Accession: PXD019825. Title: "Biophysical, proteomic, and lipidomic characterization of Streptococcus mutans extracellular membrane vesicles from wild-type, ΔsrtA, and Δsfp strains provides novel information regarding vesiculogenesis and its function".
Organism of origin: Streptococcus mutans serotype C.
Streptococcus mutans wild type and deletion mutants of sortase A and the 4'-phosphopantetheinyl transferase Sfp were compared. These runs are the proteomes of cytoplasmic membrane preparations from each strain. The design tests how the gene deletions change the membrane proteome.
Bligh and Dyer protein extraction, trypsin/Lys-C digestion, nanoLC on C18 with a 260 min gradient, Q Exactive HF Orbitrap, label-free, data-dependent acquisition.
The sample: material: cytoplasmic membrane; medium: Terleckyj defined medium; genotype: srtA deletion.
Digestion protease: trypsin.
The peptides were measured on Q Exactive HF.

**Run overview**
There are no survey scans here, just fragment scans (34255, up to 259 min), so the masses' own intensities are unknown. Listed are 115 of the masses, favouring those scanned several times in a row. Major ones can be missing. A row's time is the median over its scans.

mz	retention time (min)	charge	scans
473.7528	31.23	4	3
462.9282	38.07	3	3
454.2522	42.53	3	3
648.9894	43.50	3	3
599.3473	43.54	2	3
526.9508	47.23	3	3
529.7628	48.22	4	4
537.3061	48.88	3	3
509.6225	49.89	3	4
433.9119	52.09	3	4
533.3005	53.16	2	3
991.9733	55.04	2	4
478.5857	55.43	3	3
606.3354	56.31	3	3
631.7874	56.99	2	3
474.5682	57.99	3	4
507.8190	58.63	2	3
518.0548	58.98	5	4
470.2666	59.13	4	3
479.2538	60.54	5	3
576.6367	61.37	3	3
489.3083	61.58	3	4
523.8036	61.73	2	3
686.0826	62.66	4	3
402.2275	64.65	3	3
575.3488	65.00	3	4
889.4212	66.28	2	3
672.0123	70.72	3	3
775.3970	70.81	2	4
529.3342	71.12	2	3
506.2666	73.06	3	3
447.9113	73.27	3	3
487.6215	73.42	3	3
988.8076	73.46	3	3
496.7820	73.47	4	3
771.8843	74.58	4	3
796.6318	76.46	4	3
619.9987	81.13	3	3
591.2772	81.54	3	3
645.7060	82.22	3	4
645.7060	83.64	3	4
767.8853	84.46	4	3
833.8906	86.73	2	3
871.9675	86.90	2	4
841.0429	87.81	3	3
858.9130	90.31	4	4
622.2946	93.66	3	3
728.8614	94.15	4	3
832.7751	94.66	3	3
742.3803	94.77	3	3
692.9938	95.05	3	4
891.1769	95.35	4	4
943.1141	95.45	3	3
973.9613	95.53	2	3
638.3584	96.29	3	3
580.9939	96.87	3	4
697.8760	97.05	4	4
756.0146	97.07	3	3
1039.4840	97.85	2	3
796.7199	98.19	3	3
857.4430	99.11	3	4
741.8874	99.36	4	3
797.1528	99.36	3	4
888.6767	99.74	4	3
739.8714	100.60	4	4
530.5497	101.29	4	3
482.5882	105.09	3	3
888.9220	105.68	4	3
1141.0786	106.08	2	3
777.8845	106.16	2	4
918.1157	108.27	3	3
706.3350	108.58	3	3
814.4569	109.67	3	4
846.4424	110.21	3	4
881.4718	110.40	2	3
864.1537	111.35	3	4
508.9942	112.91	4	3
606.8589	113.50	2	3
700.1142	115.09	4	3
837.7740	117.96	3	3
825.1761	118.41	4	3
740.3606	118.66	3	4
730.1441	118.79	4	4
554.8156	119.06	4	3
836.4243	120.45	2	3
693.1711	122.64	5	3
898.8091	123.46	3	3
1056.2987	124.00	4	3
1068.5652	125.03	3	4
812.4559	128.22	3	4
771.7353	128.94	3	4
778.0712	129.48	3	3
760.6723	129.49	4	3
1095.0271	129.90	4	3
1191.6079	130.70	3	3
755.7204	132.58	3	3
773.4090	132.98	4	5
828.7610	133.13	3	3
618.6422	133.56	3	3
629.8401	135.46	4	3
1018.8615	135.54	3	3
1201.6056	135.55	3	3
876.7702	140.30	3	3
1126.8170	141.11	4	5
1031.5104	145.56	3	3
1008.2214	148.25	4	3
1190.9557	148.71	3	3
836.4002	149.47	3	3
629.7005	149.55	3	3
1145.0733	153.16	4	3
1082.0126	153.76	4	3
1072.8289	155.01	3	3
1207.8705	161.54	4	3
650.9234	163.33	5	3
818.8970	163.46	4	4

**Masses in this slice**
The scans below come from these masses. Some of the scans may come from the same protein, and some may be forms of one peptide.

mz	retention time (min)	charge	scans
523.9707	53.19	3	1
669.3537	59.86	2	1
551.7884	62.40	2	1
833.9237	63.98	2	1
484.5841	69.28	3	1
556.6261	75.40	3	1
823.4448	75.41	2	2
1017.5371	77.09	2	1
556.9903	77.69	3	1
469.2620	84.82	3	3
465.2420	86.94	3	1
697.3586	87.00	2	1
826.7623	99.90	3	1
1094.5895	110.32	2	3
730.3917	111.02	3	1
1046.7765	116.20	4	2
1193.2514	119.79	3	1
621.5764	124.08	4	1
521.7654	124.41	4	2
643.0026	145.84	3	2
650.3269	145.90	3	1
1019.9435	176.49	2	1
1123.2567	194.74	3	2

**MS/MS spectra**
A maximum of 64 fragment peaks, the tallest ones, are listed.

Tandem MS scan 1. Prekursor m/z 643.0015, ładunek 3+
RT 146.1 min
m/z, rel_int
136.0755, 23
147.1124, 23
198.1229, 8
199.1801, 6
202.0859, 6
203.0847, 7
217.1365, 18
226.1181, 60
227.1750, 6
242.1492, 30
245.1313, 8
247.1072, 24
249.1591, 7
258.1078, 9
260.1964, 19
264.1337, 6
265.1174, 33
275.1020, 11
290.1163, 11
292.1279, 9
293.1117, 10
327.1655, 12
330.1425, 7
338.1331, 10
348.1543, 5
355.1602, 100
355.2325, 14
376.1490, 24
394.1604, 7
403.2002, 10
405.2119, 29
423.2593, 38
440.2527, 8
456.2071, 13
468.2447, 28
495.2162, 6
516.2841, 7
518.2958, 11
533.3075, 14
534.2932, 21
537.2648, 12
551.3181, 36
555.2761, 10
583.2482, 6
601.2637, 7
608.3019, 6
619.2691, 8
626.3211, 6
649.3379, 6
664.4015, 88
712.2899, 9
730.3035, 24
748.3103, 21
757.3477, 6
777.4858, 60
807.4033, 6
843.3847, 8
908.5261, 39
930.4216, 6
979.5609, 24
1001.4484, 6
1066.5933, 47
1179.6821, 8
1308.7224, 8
Assignments: 147.1124 -> y1, 260.1964 -> y2, 423.2593 -> y3, 551.3181 -> y4, 664.4015 -> y5, 777.4858 -> y6, 908.5261 -> y7, 979.5609 -> y8, 1066.5933 -> y9, 1179.6821 -> y10, 1308.7224 -> y11, 293.1117 -> b2, 394.1604 -> b3, 619.2691 -> b5, 748.3103 -> b6, 533.3075 -> y4-H2O, 534.2932 -> y4-NH3, 275.1020 -> b2-H2O, 376.1490 -> b3-H2O, 601.2637 -> b5-H2O, 730.3035 -> b6-H2O, 843.3847 -> b7-H2O, 930.4216 -> b8-H2O, 1001.4484 -> b9-H2O, 265.1174 -> a2, 198.1229 -> PQ-CO internal, 199.1801 -> IL-CO internal, 203.0847 -> AM internal, 217.1365 -> MI-CO internal, 226.1181 -> PQ internal, 227.1750 -> IL internal, 242.1492 -> LQ internal, 245.1313 -> MI internal, 258.1078 -> QE internal, 264.1337 -> QY-CO internal, 290.1163 -> SAM internal, 292.1279 -> QY internal, 327.1655 -> TPQ internal, 355.1602 -> PQE internal, 355.2325 -> ILQ internal, 403.2002 -> ISAM internal, 405.2119 -> LQY internal, 456.2071 -> TPQE internal, 468.2447 -> PQEI internal, 518.2958 -> ILQY internal, 555.2761 -> PQEIS internal, 136.0755 -> Imm-Y
Possible sequences:
1. EYTPQEISAMILQYLK (0.99)
From: Chaperone protein DnaK (dnaK, O06942)

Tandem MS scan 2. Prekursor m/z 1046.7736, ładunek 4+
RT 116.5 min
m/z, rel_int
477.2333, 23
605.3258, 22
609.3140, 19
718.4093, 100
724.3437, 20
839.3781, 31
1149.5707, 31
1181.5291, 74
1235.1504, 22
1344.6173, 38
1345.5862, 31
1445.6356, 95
Assignments: 609.3140 -> y5, 724.3437 -> y6, 839.3781 -> y7, 1181.5291 -> y10, 1445.6356 -> y12, 477.2333 -> b4, 605.3258 -> b5, 718.4093 -> b6, 1149.5707 -> b21^2
Possible sequences:
1. ALYEKIPTADLEENKPGIADEVALGVTYNDIDDYLEGK via the M+2 peak (0.90)
From: NH(3)-dependent NAD(+) synthetase (nadE, Q8CWY4)

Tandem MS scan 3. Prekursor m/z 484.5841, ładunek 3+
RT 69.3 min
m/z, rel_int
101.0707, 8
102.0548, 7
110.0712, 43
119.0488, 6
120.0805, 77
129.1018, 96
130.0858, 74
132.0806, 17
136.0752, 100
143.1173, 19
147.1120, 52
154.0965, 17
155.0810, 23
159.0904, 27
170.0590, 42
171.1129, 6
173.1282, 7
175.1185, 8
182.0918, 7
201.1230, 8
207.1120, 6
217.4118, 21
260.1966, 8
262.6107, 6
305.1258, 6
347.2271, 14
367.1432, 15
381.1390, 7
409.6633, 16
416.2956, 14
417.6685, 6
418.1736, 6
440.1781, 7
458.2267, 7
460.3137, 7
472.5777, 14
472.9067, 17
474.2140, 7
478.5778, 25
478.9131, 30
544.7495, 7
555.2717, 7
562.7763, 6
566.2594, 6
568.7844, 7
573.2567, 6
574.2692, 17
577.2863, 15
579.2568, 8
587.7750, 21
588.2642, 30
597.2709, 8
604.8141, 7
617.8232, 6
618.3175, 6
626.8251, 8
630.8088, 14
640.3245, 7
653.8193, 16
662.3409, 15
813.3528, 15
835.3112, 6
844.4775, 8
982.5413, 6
Assignments: 147.1120 -> y1, 260.1966 -> y2, 347.2271 -> y3, 460.3137 -> y4, 577.2863 -> y10^2, 626.8251 -> y11^2, 662.3409 -> y12^2, 129.1018 -> y1-H2O, 130.0858 -> y1-NH3, 568.7844 -> y10-NH3^2, 617.8232 -> y11-H2O^2, 618.3175 -> y11-NH3^2, 653.8193 -> y12-NH3^2, 182.0918 -> b2-H2O, 101.0707 -> a1, 478.5778 -> precursor-H2O^3, 478.9131 -> precursor-NH3^3
Possible sequences:
1. QAVTNPETILSIK plus a calcium ion in place of two protons (+37.947 Da), site not determined (0.90)
From: Chaperone protein DnaK (dnaK, O06942)

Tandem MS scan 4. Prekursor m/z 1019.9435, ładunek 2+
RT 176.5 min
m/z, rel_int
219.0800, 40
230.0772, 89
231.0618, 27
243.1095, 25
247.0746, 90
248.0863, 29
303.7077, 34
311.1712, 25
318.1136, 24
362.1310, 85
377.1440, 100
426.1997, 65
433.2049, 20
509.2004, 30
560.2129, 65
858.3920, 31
Assignments: 248.0863 -> y2, 362.1310 -> y4, 509.2004 -> y5, 247.0746 -> b2, 318.1136 -> b3, 560.2129 -> b5, 230.0772 -> y2-H2O, 231.0618 -> y2-NH3, 219.0800 -> a2, 243.1095 -> QN internal, 311.1712 -> NPV internal, 377.1440 -> NDF internal, 426.1997 -> PVND internal, 433.2049 -> DFVA internal
Possible sequences:
1. DMAQNPVNDFVADLFGGDN (0.90)
From: ABC-type quaternary amine transporter (IGS65_002770, A0AAX1K4H2)

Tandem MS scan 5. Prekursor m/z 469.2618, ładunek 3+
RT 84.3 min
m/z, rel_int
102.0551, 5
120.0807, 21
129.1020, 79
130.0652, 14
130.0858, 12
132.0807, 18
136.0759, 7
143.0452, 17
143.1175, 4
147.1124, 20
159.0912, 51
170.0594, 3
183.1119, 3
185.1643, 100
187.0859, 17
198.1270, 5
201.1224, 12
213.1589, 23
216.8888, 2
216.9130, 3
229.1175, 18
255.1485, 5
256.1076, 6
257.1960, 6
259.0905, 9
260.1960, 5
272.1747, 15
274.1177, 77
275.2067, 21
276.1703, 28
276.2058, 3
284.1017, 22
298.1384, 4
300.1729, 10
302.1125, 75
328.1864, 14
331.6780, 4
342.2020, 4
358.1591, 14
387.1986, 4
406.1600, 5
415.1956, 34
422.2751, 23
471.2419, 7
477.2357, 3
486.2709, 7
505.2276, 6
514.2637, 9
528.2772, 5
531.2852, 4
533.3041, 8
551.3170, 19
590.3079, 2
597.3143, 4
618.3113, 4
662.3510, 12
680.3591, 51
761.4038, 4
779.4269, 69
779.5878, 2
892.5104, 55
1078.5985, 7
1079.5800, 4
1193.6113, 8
Assignments: 147.1124 -> y1, 275.2067 -> y2, 422.2751 -> y3, 551.3170 -> y4, 680.3591 -> y5, 779.4269 -> y6, 892.5104 -> y7, 1078.5985 -> y8, 1193.6113 -> y9, 597.3143 -> y9^2, 213.1589 -> b2, 328.1864 -> b3, 514.2637 -> b4, 129.1020 -> y1-H2O, 130.0858 -> y1-NH3, 257.1960 -> y2-H2O, 533.3041 -> y4-H2O, 662.3510 -> y5-H2O, 331.6780 -> y5-H2O^2, 531.2852 -> y8-NH3^2, 185.1643 -> a2, 486.2709 -> a4, 201.1224 -> ID-CO internal, 229.1175 -> ID internal, 259.0905 -> EE internal, 274.1177 -> DW-CO internal, 276.1703 -> FK internal, 302.1125 -> DW internal, 342.2020 -> LVE internal, 358.1591 -> VEE internal, 406.1600 -> EEF internal, 415.1956 -> IDW internal, 471.2419 -> LVEE internal, 505.2276 -> VEEF internal, 528.2772 -> IDWL internal, 102.0551 -> Imm-E, 120.0807 -> Imm-F, 159.0912 -> Imm-W
Possible sequences:
1. VIDWLVEEFKK (0.99)
From: Chaperone protein DnaK (dnaK, O06942)

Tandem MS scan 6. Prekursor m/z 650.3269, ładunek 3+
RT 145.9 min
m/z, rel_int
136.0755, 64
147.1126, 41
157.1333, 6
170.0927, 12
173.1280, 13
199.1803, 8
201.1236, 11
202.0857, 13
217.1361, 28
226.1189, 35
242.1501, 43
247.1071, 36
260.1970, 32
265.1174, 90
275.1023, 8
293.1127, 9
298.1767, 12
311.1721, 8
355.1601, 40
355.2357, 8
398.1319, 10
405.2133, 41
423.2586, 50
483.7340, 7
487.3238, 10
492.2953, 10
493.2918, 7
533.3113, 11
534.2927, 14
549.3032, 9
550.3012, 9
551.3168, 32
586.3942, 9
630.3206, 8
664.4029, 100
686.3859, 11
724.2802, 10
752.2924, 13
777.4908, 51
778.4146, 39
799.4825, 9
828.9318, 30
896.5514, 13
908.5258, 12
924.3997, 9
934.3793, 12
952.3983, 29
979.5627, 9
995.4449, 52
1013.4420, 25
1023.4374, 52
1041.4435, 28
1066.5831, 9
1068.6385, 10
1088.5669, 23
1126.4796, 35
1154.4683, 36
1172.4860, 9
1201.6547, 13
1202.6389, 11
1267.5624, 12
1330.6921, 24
Relative to scan 1, the neutral mass is about 21.98 Da heavier. Recurring here: that scan's y2, y3, y4, y5, y6, y7, y8 and y9. Moved by the same mass: that scan's y11 to 1330.6921.
Assignments: 147.1126 -> y1, 260.1970 -> y2, 423.2586 -> y3, 551.3168 -> y4, 664.4029 -> y5, 777.4908 -> y6, 908.5258 -> y7, 979.5627 -> y8, 1066.5831 -> y9, 1330.6921 -> y11, 778.4146 -> y13^2, 828.9318 -> y14^2, 293.1127 -> b2, 1041.4435 -> b9, 1172.4860 -> b10, 533.3113 -> y4-H2O, 534.2927 -> y4-NH3, 275.1023 -> b2-H2O, 752.2924 -> b6-H2O, 952.3983 -> b8-H2O, 1023.4374 -> b9-H2O, 1154.4683 -> b10-H2O, 1267.5624 -> b11-H2O, 265.1174 -> a2, 173.1280 -> IS-CO internal, 201.1236 -> IS internal, 226.1189 -> PQ internal, 242.1501 -> LQ internal, 355.2357 -> ILQ internal, 405.2133 -> LQY internal, 136.0755 -> Imm-Y
Possible sequences:
1. EYTPQEISAMILQYLK with a sodium ion in place of a proton (+21.982 Da); the site is not settled (0.90)
From: Chaperone protein DnaK (dnaK, O06942)

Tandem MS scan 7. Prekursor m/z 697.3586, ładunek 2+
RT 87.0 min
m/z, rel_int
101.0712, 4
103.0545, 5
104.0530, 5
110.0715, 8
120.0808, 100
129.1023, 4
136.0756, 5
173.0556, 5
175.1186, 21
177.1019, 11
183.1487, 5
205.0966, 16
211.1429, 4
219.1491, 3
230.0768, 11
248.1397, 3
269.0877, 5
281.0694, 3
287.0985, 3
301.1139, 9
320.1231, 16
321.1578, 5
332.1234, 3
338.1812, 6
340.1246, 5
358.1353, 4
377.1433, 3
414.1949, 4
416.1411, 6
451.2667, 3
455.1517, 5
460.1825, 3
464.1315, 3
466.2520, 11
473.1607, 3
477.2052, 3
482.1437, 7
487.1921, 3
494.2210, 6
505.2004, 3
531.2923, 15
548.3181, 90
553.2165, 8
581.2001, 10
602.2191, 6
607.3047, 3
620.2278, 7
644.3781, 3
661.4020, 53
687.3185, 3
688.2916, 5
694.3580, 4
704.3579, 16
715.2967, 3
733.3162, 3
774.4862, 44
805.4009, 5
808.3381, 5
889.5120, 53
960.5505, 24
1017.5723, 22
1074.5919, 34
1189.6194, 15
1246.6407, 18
Assignments: 175.1186 -> y1, 338.1812 -> y2, 451.2667 -> y3, 548.3181 -> y4, 661.4020 -> y5, 774.4862 -> y6, 889.5120 -> y7, 960.5505 -> y8, 1017.5723 -> y9, 1074.5919 -> y10, 1189.6194 -> y11, 1246.6407 -> y12, 205.0966 -> b2, 320.1231 -> b3, 377.1433 -> b4, 505.2004 -> b6, 620.2278 -> b7, 733.3162 -> b8, 321.1578 -> y2-NH3, 531.2923 -> y4-NH3, 644.3781 -> y5-NH3, 487.1921 -> b6-H2O, 602.2191 -> b7-H2O, 715.2967 -> b8-H2O, 177.1019 -> a2, 477.2052 -> a6, 173.0556 -> GD internal, 183.1487 -> LP-CO internal, 211.1429 -> LP internal, 230.0768 -> GDG internal, 287.0985 -> GDGG internal, 301.1139 -> DGGA internal, 120.0808 -> Imm-F, 136.0756 -> Imm-Y
Possible sequences:
1. FGDGGADILPLYR (0.99)
From: NH(3)-dependent NAD(+) synthetase (nadE, Q8CWY4)

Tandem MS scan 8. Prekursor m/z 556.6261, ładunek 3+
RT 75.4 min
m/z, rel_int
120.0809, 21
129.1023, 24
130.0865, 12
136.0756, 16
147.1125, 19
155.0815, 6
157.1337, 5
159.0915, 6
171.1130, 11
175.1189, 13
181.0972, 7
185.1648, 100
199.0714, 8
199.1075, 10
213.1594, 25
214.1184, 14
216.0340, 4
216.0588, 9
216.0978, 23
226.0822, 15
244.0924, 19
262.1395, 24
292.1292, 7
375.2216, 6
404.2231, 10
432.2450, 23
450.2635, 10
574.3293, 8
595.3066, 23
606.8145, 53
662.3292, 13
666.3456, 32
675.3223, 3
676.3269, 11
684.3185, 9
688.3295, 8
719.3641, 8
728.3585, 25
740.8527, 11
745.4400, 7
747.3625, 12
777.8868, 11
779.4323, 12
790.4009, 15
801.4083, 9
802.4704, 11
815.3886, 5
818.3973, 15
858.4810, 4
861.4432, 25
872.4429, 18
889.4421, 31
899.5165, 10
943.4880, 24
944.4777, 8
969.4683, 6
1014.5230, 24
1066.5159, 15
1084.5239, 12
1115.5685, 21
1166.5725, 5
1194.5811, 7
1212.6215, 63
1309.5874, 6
Assignments: none
Possible sequences: unassigned

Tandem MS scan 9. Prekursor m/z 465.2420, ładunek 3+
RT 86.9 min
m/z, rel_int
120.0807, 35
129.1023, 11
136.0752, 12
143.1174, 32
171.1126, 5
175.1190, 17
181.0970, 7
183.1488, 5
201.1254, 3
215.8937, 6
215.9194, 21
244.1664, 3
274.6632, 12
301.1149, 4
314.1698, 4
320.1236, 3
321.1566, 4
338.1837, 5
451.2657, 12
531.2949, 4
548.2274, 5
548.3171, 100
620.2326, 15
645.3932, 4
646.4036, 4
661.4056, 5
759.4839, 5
Same neutral mass as scan 7, in a different charge state and at about the same time. The peaks in common include that scan's b3, b7, y1, y2, y3, y4 and y5.
Assignments: 175.1190 -> y1, 338.1837 -> y2, 451.2657 -> y3, 548.3171 -> y4, 274.6632 -> y4^2, 661.4056 -> y5, 320.1236 -> b3, 620.2326 -> b7, 321.1566 -> y2-NH3, 531.2949 -> y4-NH3, 301.1149 -> DGGA internal, 120.0807 -> Imm-F, 136.0752 -> Imm-Y
Possible sequences:
1. FGDGGADILPLYR (0.99)
From: NH(3)-dependent NAD(+) synthetase (nadE, Q8CWY4)

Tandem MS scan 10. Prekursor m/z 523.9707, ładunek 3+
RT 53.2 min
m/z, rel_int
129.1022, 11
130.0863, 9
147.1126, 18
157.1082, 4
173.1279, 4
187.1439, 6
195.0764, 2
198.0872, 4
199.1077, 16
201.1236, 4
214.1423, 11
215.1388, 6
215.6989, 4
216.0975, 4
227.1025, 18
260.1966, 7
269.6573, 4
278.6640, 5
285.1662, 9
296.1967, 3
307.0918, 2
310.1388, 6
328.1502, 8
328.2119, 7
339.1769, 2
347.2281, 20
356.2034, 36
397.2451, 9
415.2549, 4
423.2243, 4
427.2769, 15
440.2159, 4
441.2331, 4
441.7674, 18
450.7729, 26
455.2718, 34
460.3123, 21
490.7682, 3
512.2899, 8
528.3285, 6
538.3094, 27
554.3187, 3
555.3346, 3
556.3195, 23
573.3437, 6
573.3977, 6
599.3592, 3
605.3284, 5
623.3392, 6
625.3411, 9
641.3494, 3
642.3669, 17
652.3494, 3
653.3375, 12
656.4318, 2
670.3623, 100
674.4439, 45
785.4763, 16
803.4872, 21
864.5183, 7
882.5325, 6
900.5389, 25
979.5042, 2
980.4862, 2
Compared with scan 3, the neutral mass is about 118.16 Da heavier. Recurring here: scan 3's y1, y2, y3 and y4.
Assignments: 147.1126 -> y1, 260.1966 -> y2, 347.2281 -> y3, 460.3123 -> y4, 573.3977 -> y5, 674.4439 -> y6, 803.4872 -> y7, 900.5389 -> y8, 450.7729 -> y8^2, 285.1662 -> b2, 356.2034 -> b3, 455.2718 -> b4, 556.3195 -> b5, 278.6640 -> b5^2, 670.3623 -> b6, 129.1022 -> y1-H2O, 130.0863 -> y1-NH3, 656.4318 -> y6-H2O, 785.4763 -> y7-H2O, 882.5325 -> y8-H2O, 441.7674 -> y8-H2O^2, 339.1769 -> b3-NH3, 538.3094 -> b5-H2O, 269.6573 -> b5-H2O^2, 652.3494 -> b6-H2O, 653.3375 -> b6-NH3, 440.2159 -> b8-NH3^2, 980.4862 -> b9-NH3, 328.2119 -> a3, 427.2769 -> a4, 528.3285 -> a5, 642.3669 -> a6, 173.1279 -> VT-CO internal, 187.1439 -> TI-CO internal, 198.0872 -> TN-H2O internal, 199.1077 -> PE-CO internal, 201.1236 -> VT internal, 215.1388 -> TI internal, 216.0975 -> TN internal, 227.1025 -> PE internal, 310.1388 -> PET-H2O internal, 328.1502 -> PET internal, 415.2549 -> TILS internal, 441.2331 -> PETI internal, 554.3187 -> PETIL internal, 641.3494 -> PETILS internal
Possible sequences:
1. RQAVTNPETILSIK (0.99)
From: Chaperone protein DnaK (dnaK, O06942)

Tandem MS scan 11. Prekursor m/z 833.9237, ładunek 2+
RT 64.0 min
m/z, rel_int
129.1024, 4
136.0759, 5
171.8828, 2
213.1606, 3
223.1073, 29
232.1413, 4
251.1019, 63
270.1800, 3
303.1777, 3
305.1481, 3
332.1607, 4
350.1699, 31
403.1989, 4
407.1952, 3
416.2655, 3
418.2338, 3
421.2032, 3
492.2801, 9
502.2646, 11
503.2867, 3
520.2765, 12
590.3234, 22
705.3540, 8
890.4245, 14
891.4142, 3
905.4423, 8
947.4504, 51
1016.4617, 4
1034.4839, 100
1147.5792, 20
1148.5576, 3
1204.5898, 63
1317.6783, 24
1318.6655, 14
Assignments: 232.1413 -> y2, 303.1777 -> y3, 416.2655 -> y4, 503.2867 -> y5, 590.3234 -> y6, 705.3540 -> y7, 890.4245 -> y9, 947.4504 -> y10, 1034.4839 -> y11, 1147.5792 -> y12, 1204.5898 -> y13, 1317.6783 -> y14, 251.1019 -> b2, 350.1699 -> b3, 520.2765 -> b5, 1016.4617 -> y11-H2O, 332.1607 -> b3-H2O, 502.2646 -> b5-H2O, 223.1073 -> a2, 492.2801 -> a5, 213.1606 -> VL internal, 270.1800 -> VLG internal, 136.0759 -> Imm-Y
Possible sequences:
1. SYVLGISGGQDSSLAGR (0.99)
From: NH(3)-dependent NAD(+) synthetase (nadE, Q8CWY4)

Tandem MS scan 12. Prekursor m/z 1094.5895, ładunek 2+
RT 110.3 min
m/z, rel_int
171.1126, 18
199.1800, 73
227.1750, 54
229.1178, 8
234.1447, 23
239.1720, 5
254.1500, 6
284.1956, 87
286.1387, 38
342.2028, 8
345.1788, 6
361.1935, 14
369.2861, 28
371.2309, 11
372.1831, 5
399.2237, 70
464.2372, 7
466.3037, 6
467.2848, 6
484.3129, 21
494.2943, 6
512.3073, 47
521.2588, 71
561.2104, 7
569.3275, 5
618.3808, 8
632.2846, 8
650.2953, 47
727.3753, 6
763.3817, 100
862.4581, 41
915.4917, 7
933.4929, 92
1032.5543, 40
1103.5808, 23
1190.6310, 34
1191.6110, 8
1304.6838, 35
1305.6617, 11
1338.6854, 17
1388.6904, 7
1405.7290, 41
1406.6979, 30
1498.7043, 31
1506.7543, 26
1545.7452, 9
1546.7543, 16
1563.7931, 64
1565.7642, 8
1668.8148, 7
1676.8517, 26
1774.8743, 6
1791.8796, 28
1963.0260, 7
Assignments: 234.1447 -> y2, 464.2372 -> y4, 521.2588 -> y5, 650.2953 -> y6, 763.3817 -> y7, 862.4581 -> y8, 933.4929 -> y9, 1032.5543 -> y10, 1103.5808 -> y11, 1190.6310 -> y12, 1304.6838 -> y13, 1405.7290 -> y14, 1506.7543 -> y15, 1563.7931 -> y16, 1676.8517 -> y17, 1791.8796 -> y18, 227.1750 -> b2, 284.1956 -> b3, 512.3073 -> b5, 345.1788 -> y3-H2O, 632.2846 -> y6-H2O, 915.4917 -> y9-H2O, 1388.6904 -> y14-NH3, 1545.7452 -> y16-H2O, 1546.7543 -> y16-NH3, 1774.8743 -> y18-NH3, 494.2943 -> b5-H2O, 199.1800 -> a2, 484.3129 -> a5, 171.1126 -> IG internal, 229.1178 -> ID internal, 286.1387 -> GID internal, 342.2028 -> IDL internal, 399.2237 -> IGID internal
Possible sequences:
1. IIGIDLGTTNSAVAVLEGTESK (0.99)
From: Chaperone protein DnaK (dnaK, O06942)

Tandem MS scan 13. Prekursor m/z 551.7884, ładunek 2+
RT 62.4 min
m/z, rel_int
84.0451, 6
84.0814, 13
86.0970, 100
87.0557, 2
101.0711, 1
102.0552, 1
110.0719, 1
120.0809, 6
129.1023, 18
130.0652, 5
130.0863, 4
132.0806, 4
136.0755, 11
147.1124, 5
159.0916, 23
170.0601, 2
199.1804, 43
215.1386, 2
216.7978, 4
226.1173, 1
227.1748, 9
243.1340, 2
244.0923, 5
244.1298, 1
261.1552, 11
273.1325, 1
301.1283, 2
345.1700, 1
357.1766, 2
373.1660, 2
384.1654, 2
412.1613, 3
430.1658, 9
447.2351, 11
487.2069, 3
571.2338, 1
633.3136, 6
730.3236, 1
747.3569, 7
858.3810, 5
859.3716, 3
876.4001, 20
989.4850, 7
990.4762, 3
Assignments: 147.1124 -> y1, 261.1552 -> y2, 447.2351 -> y3, 633.3136 -> y4, 747.3569 -> y5, 876.4001 -> y6, 989.4850 -> y7, 227.1748 -> b2, 129.1023 -> y1-H2O, 130.0863 -> y1-NH3, 244.1298 -> y2-NH3, 730.3236 -> y5-NH3, 858.3810 -> y6-H2O, 859.3716 -> y6-NH3, 199.1804 -> a2, 215.1386 -> IE-CO internal, 243.1340 -> IE internal, 244.0923 -> EN internal, 273.1325 -> NW-CO internal, 301.1283 -> NW internal, 345.1700 -> WW-CO internal, 357.1766 -> IEN internal, 373.1660 -> WW internal, 487.2069 -> NWW internal, 84.0451 -> Imm-E-H2O, 84.0814 -> Imm-K-NH3, 86.0970 -> Imm-L/I, 87.0557 -> Imm-N, 102.0552 -> Imm-E, 159.0916 -> Imm-W
Possible sequences:
1. IIENWWNK (0.99)
From: NH(3)-dependent NAD(+) synthetase (nadE, Q8CWY4)

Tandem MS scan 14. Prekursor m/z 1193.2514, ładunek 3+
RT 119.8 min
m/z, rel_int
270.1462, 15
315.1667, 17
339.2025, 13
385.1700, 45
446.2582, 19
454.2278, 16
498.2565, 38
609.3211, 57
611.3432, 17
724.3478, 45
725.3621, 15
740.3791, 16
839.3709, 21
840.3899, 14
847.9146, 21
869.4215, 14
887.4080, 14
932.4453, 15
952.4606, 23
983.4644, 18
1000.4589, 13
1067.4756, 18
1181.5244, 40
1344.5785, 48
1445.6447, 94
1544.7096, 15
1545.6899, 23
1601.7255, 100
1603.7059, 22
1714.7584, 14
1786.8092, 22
Assignments: 446.2582 -> y4, 609.3211 -> y5, 724.3478 -> y6, 839.3709 -> y7, 952.4606 -> y8, 1067.4756 -> y9, 1181.5244 -> y10, 1344.5785 -> y11, 1445.6447 -> y12, 1544.7096 -> y13, 1601.7255 -> y14, 498.2565 -> b5, 611.3432 -> b6, 740.3791 -> b7, 869.4215 -> b8, 983.4644 -> b9, 315.1667 -> y3-H2O, 270.1462 -> PTA internal, 339.2025 -> PGIA internal, 385.1700 -> PTAD internal, 454.2278 -> PGIAD internal
Possible sequences:
1. IPTADLEENKPGIADEVALGVTYNDIDDYLEGK (0.99)
From: NH(3)-dependent NAD(+) synthetase (nadE, Q8CWY4)

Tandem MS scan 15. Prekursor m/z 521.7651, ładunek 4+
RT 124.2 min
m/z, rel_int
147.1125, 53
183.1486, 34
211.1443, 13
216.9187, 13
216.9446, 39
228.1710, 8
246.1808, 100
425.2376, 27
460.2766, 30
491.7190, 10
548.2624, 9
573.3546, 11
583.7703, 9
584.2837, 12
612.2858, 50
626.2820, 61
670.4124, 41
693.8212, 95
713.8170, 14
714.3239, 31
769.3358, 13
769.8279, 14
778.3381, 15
Assignments: none
Possible sequences: unidentified

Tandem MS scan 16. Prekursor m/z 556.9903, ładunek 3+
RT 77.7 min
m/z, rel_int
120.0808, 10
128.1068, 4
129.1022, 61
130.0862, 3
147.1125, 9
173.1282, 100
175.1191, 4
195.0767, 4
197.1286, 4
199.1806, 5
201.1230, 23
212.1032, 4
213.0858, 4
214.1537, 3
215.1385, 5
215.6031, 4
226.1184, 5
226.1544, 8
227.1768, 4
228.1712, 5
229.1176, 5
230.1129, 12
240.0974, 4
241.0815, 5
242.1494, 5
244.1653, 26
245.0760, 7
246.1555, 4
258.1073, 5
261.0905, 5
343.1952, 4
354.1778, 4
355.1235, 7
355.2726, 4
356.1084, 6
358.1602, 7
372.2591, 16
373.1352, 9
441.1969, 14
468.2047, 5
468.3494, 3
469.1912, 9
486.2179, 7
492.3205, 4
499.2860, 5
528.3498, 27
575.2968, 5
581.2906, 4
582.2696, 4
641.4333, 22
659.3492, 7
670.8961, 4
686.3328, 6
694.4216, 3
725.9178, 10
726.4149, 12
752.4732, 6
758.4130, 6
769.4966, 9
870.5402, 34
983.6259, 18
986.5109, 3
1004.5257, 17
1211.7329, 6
Assignments: 147.1125 -> y1, 244.1653 -> y2, 372.2591 -> y3, 528.3498 -> y5, 641.4333 -> y6, 769.4966 -> y7, 870.5402 -> y8, 983.6259 -> y9, 492.3205 -> y9^2, 1211.7329 -> y11, 670.8961 -> y12^2, 201.1230 -> b2, 686.3328 -> b6, 129.1022 -> y1-H2O, 130.0862 -> y1-NH3, 226.1544 -> y2-H2O, 725.9178 -> y13-H2O^2, 726.4149 -> y13-NH3^2, 441.1969 -> b4-NH3, 173.1282 -> a2, 197.1286 -> IT-H2O internal, 199.1806 -> II-CO internal, 212.1032 -> TQ-H2O internal, 214.1537 -> LQ-CO internal, 215.1385 -> IT internal, 227.1768 -> II internal, 228.1712 -> VK internal, 229.1176 -> DI internal, 230.1129 -> TQ internal, 240.0974 -> QE-H2O internal, 242.1494 -> LQ internal, 245.0760 -> ED internal, 258.1073 -> QE internal, 343.1952 -> ITQ internal, 355.1235 -> QED-H2O internal, 358.1602 -> EDI internal, 373.1352 -> QED internal, 486.2179 -> LQED internal
Possible sequences:
1. SLQEDIITQLGVKPK (0.99)
From: NH(3)-dependent NAD(+) synthetase (nadE, Q8CWY4)

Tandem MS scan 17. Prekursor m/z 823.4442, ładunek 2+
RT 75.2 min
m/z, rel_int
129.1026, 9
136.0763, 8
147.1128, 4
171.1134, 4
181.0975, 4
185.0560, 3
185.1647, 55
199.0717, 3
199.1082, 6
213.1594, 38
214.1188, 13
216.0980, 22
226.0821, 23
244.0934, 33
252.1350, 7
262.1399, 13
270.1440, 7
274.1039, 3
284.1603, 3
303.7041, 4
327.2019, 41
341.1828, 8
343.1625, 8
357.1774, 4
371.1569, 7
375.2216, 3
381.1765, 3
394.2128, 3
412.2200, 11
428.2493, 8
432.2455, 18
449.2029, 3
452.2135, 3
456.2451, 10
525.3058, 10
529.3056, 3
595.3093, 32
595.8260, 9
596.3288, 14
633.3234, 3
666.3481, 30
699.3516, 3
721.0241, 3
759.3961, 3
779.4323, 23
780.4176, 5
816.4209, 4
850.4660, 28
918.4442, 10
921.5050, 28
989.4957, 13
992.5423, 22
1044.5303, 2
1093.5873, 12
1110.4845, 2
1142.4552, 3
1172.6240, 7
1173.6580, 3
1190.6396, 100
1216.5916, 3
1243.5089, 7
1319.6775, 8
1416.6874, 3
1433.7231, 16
Assignments: 147.1128 -> y1, 262.1399 -> y2, 375.2216 -> y3, 432.2455 -> y4, 595.3093 -> y5, 666.3481 -> y6, 779.4323 -> y7, 850.4660 -> y8, 921.5050 -> y9, 992.5423 -> y10, 1093.5873 -> y11, 1190.6396 -> y12, 595.8260 -> y12^2, 1319.6775 -> y13, 1433.7231 -> y14, 213.1594 -> b2, 327.2019 -> b3, 456.2451 -> b4, 129.1026 -> y1-H2O, 1172.6240 -> y12-H2O, 1416.6874 -> y14-NH3, 185.1647 -> a2, 428.2493 -> a4, 171.1134 -> GL internal, 181.0975 -> PT-H2O internal, 199.1082 -> PT internal, 214.1188 -> VN internal, 216.0980 -> NE-CO internal, 226.0821 -> NE-H2O internal, 244.0934 -> NE internal, 252.1350 -> PTA-H2O internal, 270.1440 -> PTA internal, 341.1828 -> PTAA internal, 343.1625 -> VNE internal, 412.2200 -> PTAAA internal, 449.2029 -> YGLD internal, 525.3058 -> PTAAAL internal, 136.0763 -> Imm-Y
Possible sequences:
1. IVNEPTAAALAYGLDK (0.99)
From: Chaperone protein DnaK (dnaK, O06942)

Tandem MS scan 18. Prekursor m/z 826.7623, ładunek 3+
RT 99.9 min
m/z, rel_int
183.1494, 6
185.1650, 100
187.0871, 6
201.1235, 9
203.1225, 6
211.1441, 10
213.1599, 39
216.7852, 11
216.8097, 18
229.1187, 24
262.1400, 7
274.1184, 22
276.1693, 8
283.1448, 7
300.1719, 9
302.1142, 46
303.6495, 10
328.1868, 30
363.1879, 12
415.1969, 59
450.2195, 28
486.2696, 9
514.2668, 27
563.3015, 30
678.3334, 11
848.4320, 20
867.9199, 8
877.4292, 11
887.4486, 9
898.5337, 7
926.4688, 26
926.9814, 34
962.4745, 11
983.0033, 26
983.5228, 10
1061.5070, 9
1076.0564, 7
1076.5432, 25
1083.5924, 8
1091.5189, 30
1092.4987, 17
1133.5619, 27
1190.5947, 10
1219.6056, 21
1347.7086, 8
Against scan 5, the neutral mass is about 1072.50 Da heavier. The peaks in common include that scan's b2, b3 and b4. Shifted by that mass, divided by the ion's charge: that scan's y1 to 1219.6056 (y11 here), y2 to 1347.7086 (y12 here), y9^2 to 1133.5619 (y19^2 here).
Assignments: 262.1400 -> y2, 363.1879 -> y3, 450.2195 -> y4, 563.3015 -> y5, 678.3334 -> y6, 848.4320 -> y8, 962.4745 -> y9, 1091.5189 -> y10, 1219.6056 -> y11, 1347.7086 -> y12, 926.4688 -> y16^2, 983.0033 -> y17^2, 1076.0564 -> y18^2, 1133.5619 -> y19^2, 213.1599 -> b2, 328.1868 -> b3, 514.2668 -> b4, 867.9199 -> y15-H2O^2, 185.1650 -> a2, 486.2696 -> a4, 201.1235 -> LS internal, 229.1187 -> ID internal, 274.1184 -> DW-CO internal, 276.1693 -> FK internal, 300.1719 -> WL internal, 302.1142 -> DW internal, 415.1969 -> IDW internal
Possible sequences:
1. VIDWLVEEFKKENGIDLSTDK (0.99)
From: Chaperone protein DnaK (dnaK, O06942)

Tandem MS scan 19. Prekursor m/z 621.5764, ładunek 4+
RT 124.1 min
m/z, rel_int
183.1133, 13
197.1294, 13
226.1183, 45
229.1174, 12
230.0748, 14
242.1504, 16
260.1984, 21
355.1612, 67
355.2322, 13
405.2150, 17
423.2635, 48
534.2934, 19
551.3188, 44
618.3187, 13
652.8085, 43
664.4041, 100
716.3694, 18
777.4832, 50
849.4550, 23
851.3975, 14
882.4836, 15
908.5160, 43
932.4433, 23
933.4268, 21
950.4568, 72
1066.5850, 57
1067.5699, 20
Relative to scan 1, this peptide measures about 556.29 Da heavier. Recurring here: that scan's y2, y3, y4, y5, y6, y7 and y9. Shifted by that mass: that scan's b3 to 950.4568 (b9 here).
Assignments: 260.1984 -> y2, 423.2635 -> y3, 551.3188 -> y4, 664.4041 -> y5, 777.4832 -> y6, 908.5160 -> y7, 1066.5850 -> y9, 950.4568 -> b9, 652.8085 -> b12^2, 534.2934 -> y4-NH3, 355.1612 -> b4-NH3, 932.4433 -> b9-H2O, 933.4268 -> b9-NH3, 226.1183 -> PQ internal, 242.1504 -> LQ internal, 355.2322 -> ILQ internal, 405.2150 -> LQY internal
Possible sequences:
1. VSANGKEYTPQEISAMILQYLK (0.90)
From: Chaperone protein DnaK (dnaK, O06942)

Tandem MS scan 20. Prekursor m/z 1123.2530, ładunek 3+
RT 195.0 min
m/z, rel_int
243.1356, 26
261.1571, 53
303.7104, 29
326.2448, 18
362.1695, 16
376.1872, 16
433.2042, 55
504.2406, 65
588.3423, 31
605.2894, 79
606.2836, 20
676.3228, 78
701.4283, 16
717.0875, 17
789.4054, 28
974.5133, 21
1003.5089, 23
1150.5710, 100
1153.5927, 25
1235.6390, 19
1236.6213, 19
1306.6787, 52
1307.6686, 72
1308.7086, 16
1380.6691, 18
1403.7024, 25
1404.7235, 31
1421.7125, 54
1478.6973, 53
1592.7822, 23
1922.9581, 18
Assignments: 261.1571 -> y2, 376.1872 -> y3, 433.2042 -> y4, 504.2406 -> y5, 605.2894 -> y6, 676.3228 -> y7, 789.4054 -> y8, 1003.5089 -> y10, 1150.5710 -> y11, 1306.6787 -> y13, 1478.6973 -> y15, 326.2448 -> b3, 588.3423 -> b5, 701.4283 -> b6, 1235.6390 -> b12, 1421.7125 -> b14, 1403.7024 -> b14-H2O, 243.1356 -> LE internal, 362.1695 -> VFD internal
Possible sequences:
1. ILVFDLGGGTFDVSILELGDGVFDVLATAGDNK (0.99)
From: Chaperone protein DnaK (dnaK, O06942)

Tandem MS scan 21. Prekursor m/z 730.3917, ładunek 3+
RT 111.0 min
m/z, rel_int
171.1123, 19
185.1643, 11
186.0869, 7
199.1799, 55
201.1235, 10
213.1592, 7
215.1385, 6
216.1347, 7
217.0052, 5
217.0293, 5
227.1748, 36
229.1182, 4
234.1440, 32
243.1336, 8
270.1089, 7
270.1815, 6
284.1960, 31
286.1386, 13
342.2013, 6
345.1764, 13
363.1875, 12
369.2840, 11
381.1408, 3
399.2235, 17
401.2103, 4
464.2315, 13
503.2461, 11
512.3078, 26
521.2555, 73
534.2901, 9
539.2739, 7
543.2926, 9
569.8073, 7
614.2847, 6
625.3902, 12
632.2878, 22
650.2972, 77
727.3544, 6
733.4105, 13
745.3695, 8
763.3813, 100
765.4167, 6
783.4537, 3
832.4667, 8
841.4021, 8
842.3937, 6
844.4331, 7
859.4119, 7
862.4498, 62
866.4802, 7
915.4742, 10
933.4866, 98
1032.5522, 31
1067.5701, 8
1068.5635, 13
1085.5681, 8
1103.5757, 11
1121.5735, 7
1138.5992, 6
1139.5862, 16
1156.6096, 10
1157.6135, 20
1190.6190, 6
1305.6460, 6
Assignments: 234.1440 -> y2, 363.1875 -> y3, 464.2315 -> y4, 521.2555 -> y5, 650.2972 -> y6, 763.3813 -> y7, 862.4498 -> y8, 933.4866 -> y9, 1032.5522 -> y10, 1190.6190 -> y12, 227.1748 -> b2, 284.1960 -> b3, 512.3078 -> b5, 625.3902 -> b6, 783.4537 -> b8, 1156.6096 -> b12, 216.1347 -> y2-H2O, 345.1764 -> y3-H2O, 503.2461 -> y5-H2O, 632.2878 -> y6-H2O, 745.3695 -> y7-H2O, 844.4331 -> y8-H2O, 915.4742 -> y9-H2O, 543.2926 -> y11-H2O^2, 1067.5701 -> b11-H2O, 1068.5635 -> b11-NH3, 1138.5992 -> b12-H2O, 1139.5862 -> b12-NH3, 199.1799 -> a2, 171.1123 -> IG internal, 185.1643 -> VL-CO internal, 201.1235 -> ID-CO internal, 213.1592 -> VL internal, 215.1385 -> LE-CO internal, 229.1182 -> ID internal, 243.1336 -> LE internal, 270.1815 -> VAV internal, 286.1386 -> GID internal, 342.2013 -> IDL internal, 399.2235 -> IGID internal, 1157.6135 -> b12 iso1
Possible sequences:
1. IIGIDLGTTNSAVAVLEGTESK via the M+1 peak (0.70)
2. IIGIDLGTTN[Deamidated]SAVAVLEGTESK (0.20)
From: Chaperone protein DnaK (dnaK, O06942)

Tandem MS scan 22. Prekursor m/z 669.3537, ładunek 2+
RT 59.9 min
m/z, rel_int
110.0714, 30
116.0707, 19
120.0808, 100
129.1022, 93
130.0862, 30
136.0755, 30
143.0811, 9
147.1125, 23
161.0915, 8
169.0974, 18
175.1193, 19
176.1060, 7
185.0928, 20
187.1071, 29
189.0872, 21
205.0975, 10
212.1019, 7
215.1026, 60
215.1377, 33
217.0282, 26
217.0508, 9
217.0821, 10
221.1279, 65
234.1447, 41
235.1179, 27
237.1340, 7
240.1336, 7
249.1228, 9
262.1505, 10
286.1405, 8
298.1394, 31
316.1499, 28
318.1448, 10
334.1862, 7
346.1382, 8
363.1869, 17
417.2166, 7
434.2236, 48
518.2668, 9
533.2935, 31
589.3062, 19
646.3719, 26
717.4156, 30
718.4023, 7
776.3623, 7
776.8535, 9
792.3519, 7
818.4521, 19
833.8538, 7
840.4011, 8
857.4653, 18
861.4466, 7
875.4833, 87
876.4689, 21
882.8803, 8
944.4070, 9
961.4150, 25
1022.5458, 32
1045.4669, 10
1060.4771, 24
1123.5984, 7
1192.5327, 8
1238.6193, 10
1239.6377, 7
Assignments: 147.1125 -> y1, 234.1447 -> y2, 363.1869 -> y3, 434.2236 -> y4, 533.2935 -> y5, 646.3719 -> y6, 717.4156 -> y7, 875.4833 -> y9, 1022.5458 -> y10, 1123.5984 -> y11, 1238.6193 -> y12, 215.1026 -> b2, 316.1499 -> b3, 129.1022 -> y1-H2O, 130.0862 -> y1-NH3, 857.4653 -> y9-H2O, 298.1394 -> b3-H2O, 187.1071 -> a2, 189.0872 -> DT-CO internal, 205.0975 -> FG internal, 217.0821 -> DT internal, 221.1279 -> TF-CO internal, 249.1228 -> TF internal, 120.0808 -> Imm-F
Possible sequences:
1. VDTFGTALVAESK (0.99)
From: S-adenosylmethionine synthase (metK, Q8DT23)

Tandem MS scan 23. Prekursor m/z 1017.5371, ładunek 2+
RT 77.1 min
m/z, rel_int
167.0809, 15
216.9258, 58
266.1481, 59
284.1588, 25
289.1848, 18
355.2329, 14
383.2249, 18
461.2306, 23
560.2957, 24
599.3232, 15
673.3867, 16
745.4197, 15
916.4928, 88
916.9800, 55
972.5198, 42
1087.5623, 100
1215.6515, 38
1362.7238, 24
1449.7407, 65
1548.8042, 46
Assignments: 289.1848 -> y3, 461.2306 -> y5, 560.2957 -> y6, 673.3867 -> y7, 972.5198 -> y10, 1087.5623 -> y11, 1215.6515 -> y12, 1362.7238 -> y13, 1449.7407 -> y14, 1548.8042 -> y15, 916.4928 -> y18^2, 599.3232 -> y12-H2O^2, 266.1481 -> PSV-H2O internal, 284.1588 -> PSV internal, 383.2249 -> PSVV internal
Possible sequences:
1. TTPSVVSFKN[Deamidated]GEIIVGDAAK (0.99)
From: Chaperone protein DnaK (dnaK, O06942)

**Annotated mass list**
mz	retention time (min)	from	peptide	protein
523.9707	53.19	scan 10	RQAVTNPETILSIK	dnaK
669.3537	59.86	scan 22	VDTFGTALVAESK	metK
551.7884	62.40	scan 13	IIENWWNK	nadE
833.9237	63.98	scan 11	SYVLGISGGQDSSLAGR	nadE
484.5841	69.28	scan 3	QAVTNPETILSIK with a calcium ion in place of two protons (+37.947 Da); the site is not settled	dnaK
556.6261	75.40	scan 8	no label	-
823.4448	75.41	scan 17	IVNEPTAAALAYGLDK	dnaK
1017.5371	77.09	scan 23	TTPSVVSFKN[Deamidated]GEIIVGDAAK	dnaK
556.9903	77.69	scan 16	SLQEDIITQLGVKPK	nadE
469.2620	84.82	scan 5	VIDWLVEEFKK	dnaK
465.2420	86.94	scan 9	FGDGGADILPLYR	nadE
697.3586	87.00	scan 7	FGDGGADILPLYR	nadE
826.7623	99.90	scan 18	VIDWLVEEFKKENGIDLSTDK	dnaK
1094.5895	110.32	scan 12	IIGIDLGTTNSAVAVLEGTESK	dnaK
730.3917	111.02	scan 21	IIGIDLGTTNSAVAVLEGTESK via the M+1 peak (uncertain)	dnaK
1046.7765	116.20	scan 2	ALYEKIPTADLEENKPGIADEVALGVTYNDIDDYLEGK via the M+2 peak	nadE
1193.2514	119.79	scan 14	IPTADLEENKPGIADEVALGVTYNDIDDYLEGK	nadE
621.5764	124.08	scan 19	VSANGKEYTPQEISAMILQYLK	dnaK
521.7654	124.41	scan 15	no label	-
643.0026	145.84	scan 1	EYTPQEISAMILQYLK	dnaK
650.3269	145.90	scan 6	EYTPQEISAMILQYLK with a sodium ion in place of a proton (+21.982 Da); the site is not settled	dnaK
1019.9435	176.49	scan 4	DMAQNPVNDFVADLFGGDN	ABC-type quaternary amine transporter (A0AAX1K4H2)
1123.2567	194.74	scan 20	ILVFDLGGGTFDVSILELGDGVFDVLATAGDNK	dnaK

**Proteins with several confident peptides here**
- Scans 1, 3, 5, 6, 10, 12, 17, 18, 19, 20, 21 and 23: 10 peptides of Chaperone protein DnaK (dnaK, O06942). These scans cover residues 4-25, 35-68, 77-98, 142-157, 164-196 and 206-226 of its 612 residues.
- Scans 2, 7, 9, 11, 13, 14 and 16: 6 peptides of NH(3)-dependent NAD(+) synthetase (nadE, Q8CWY4). These scans cover residues 2-16, 42-58, 174-186, 204-241 and 250-257 of its 274 residues.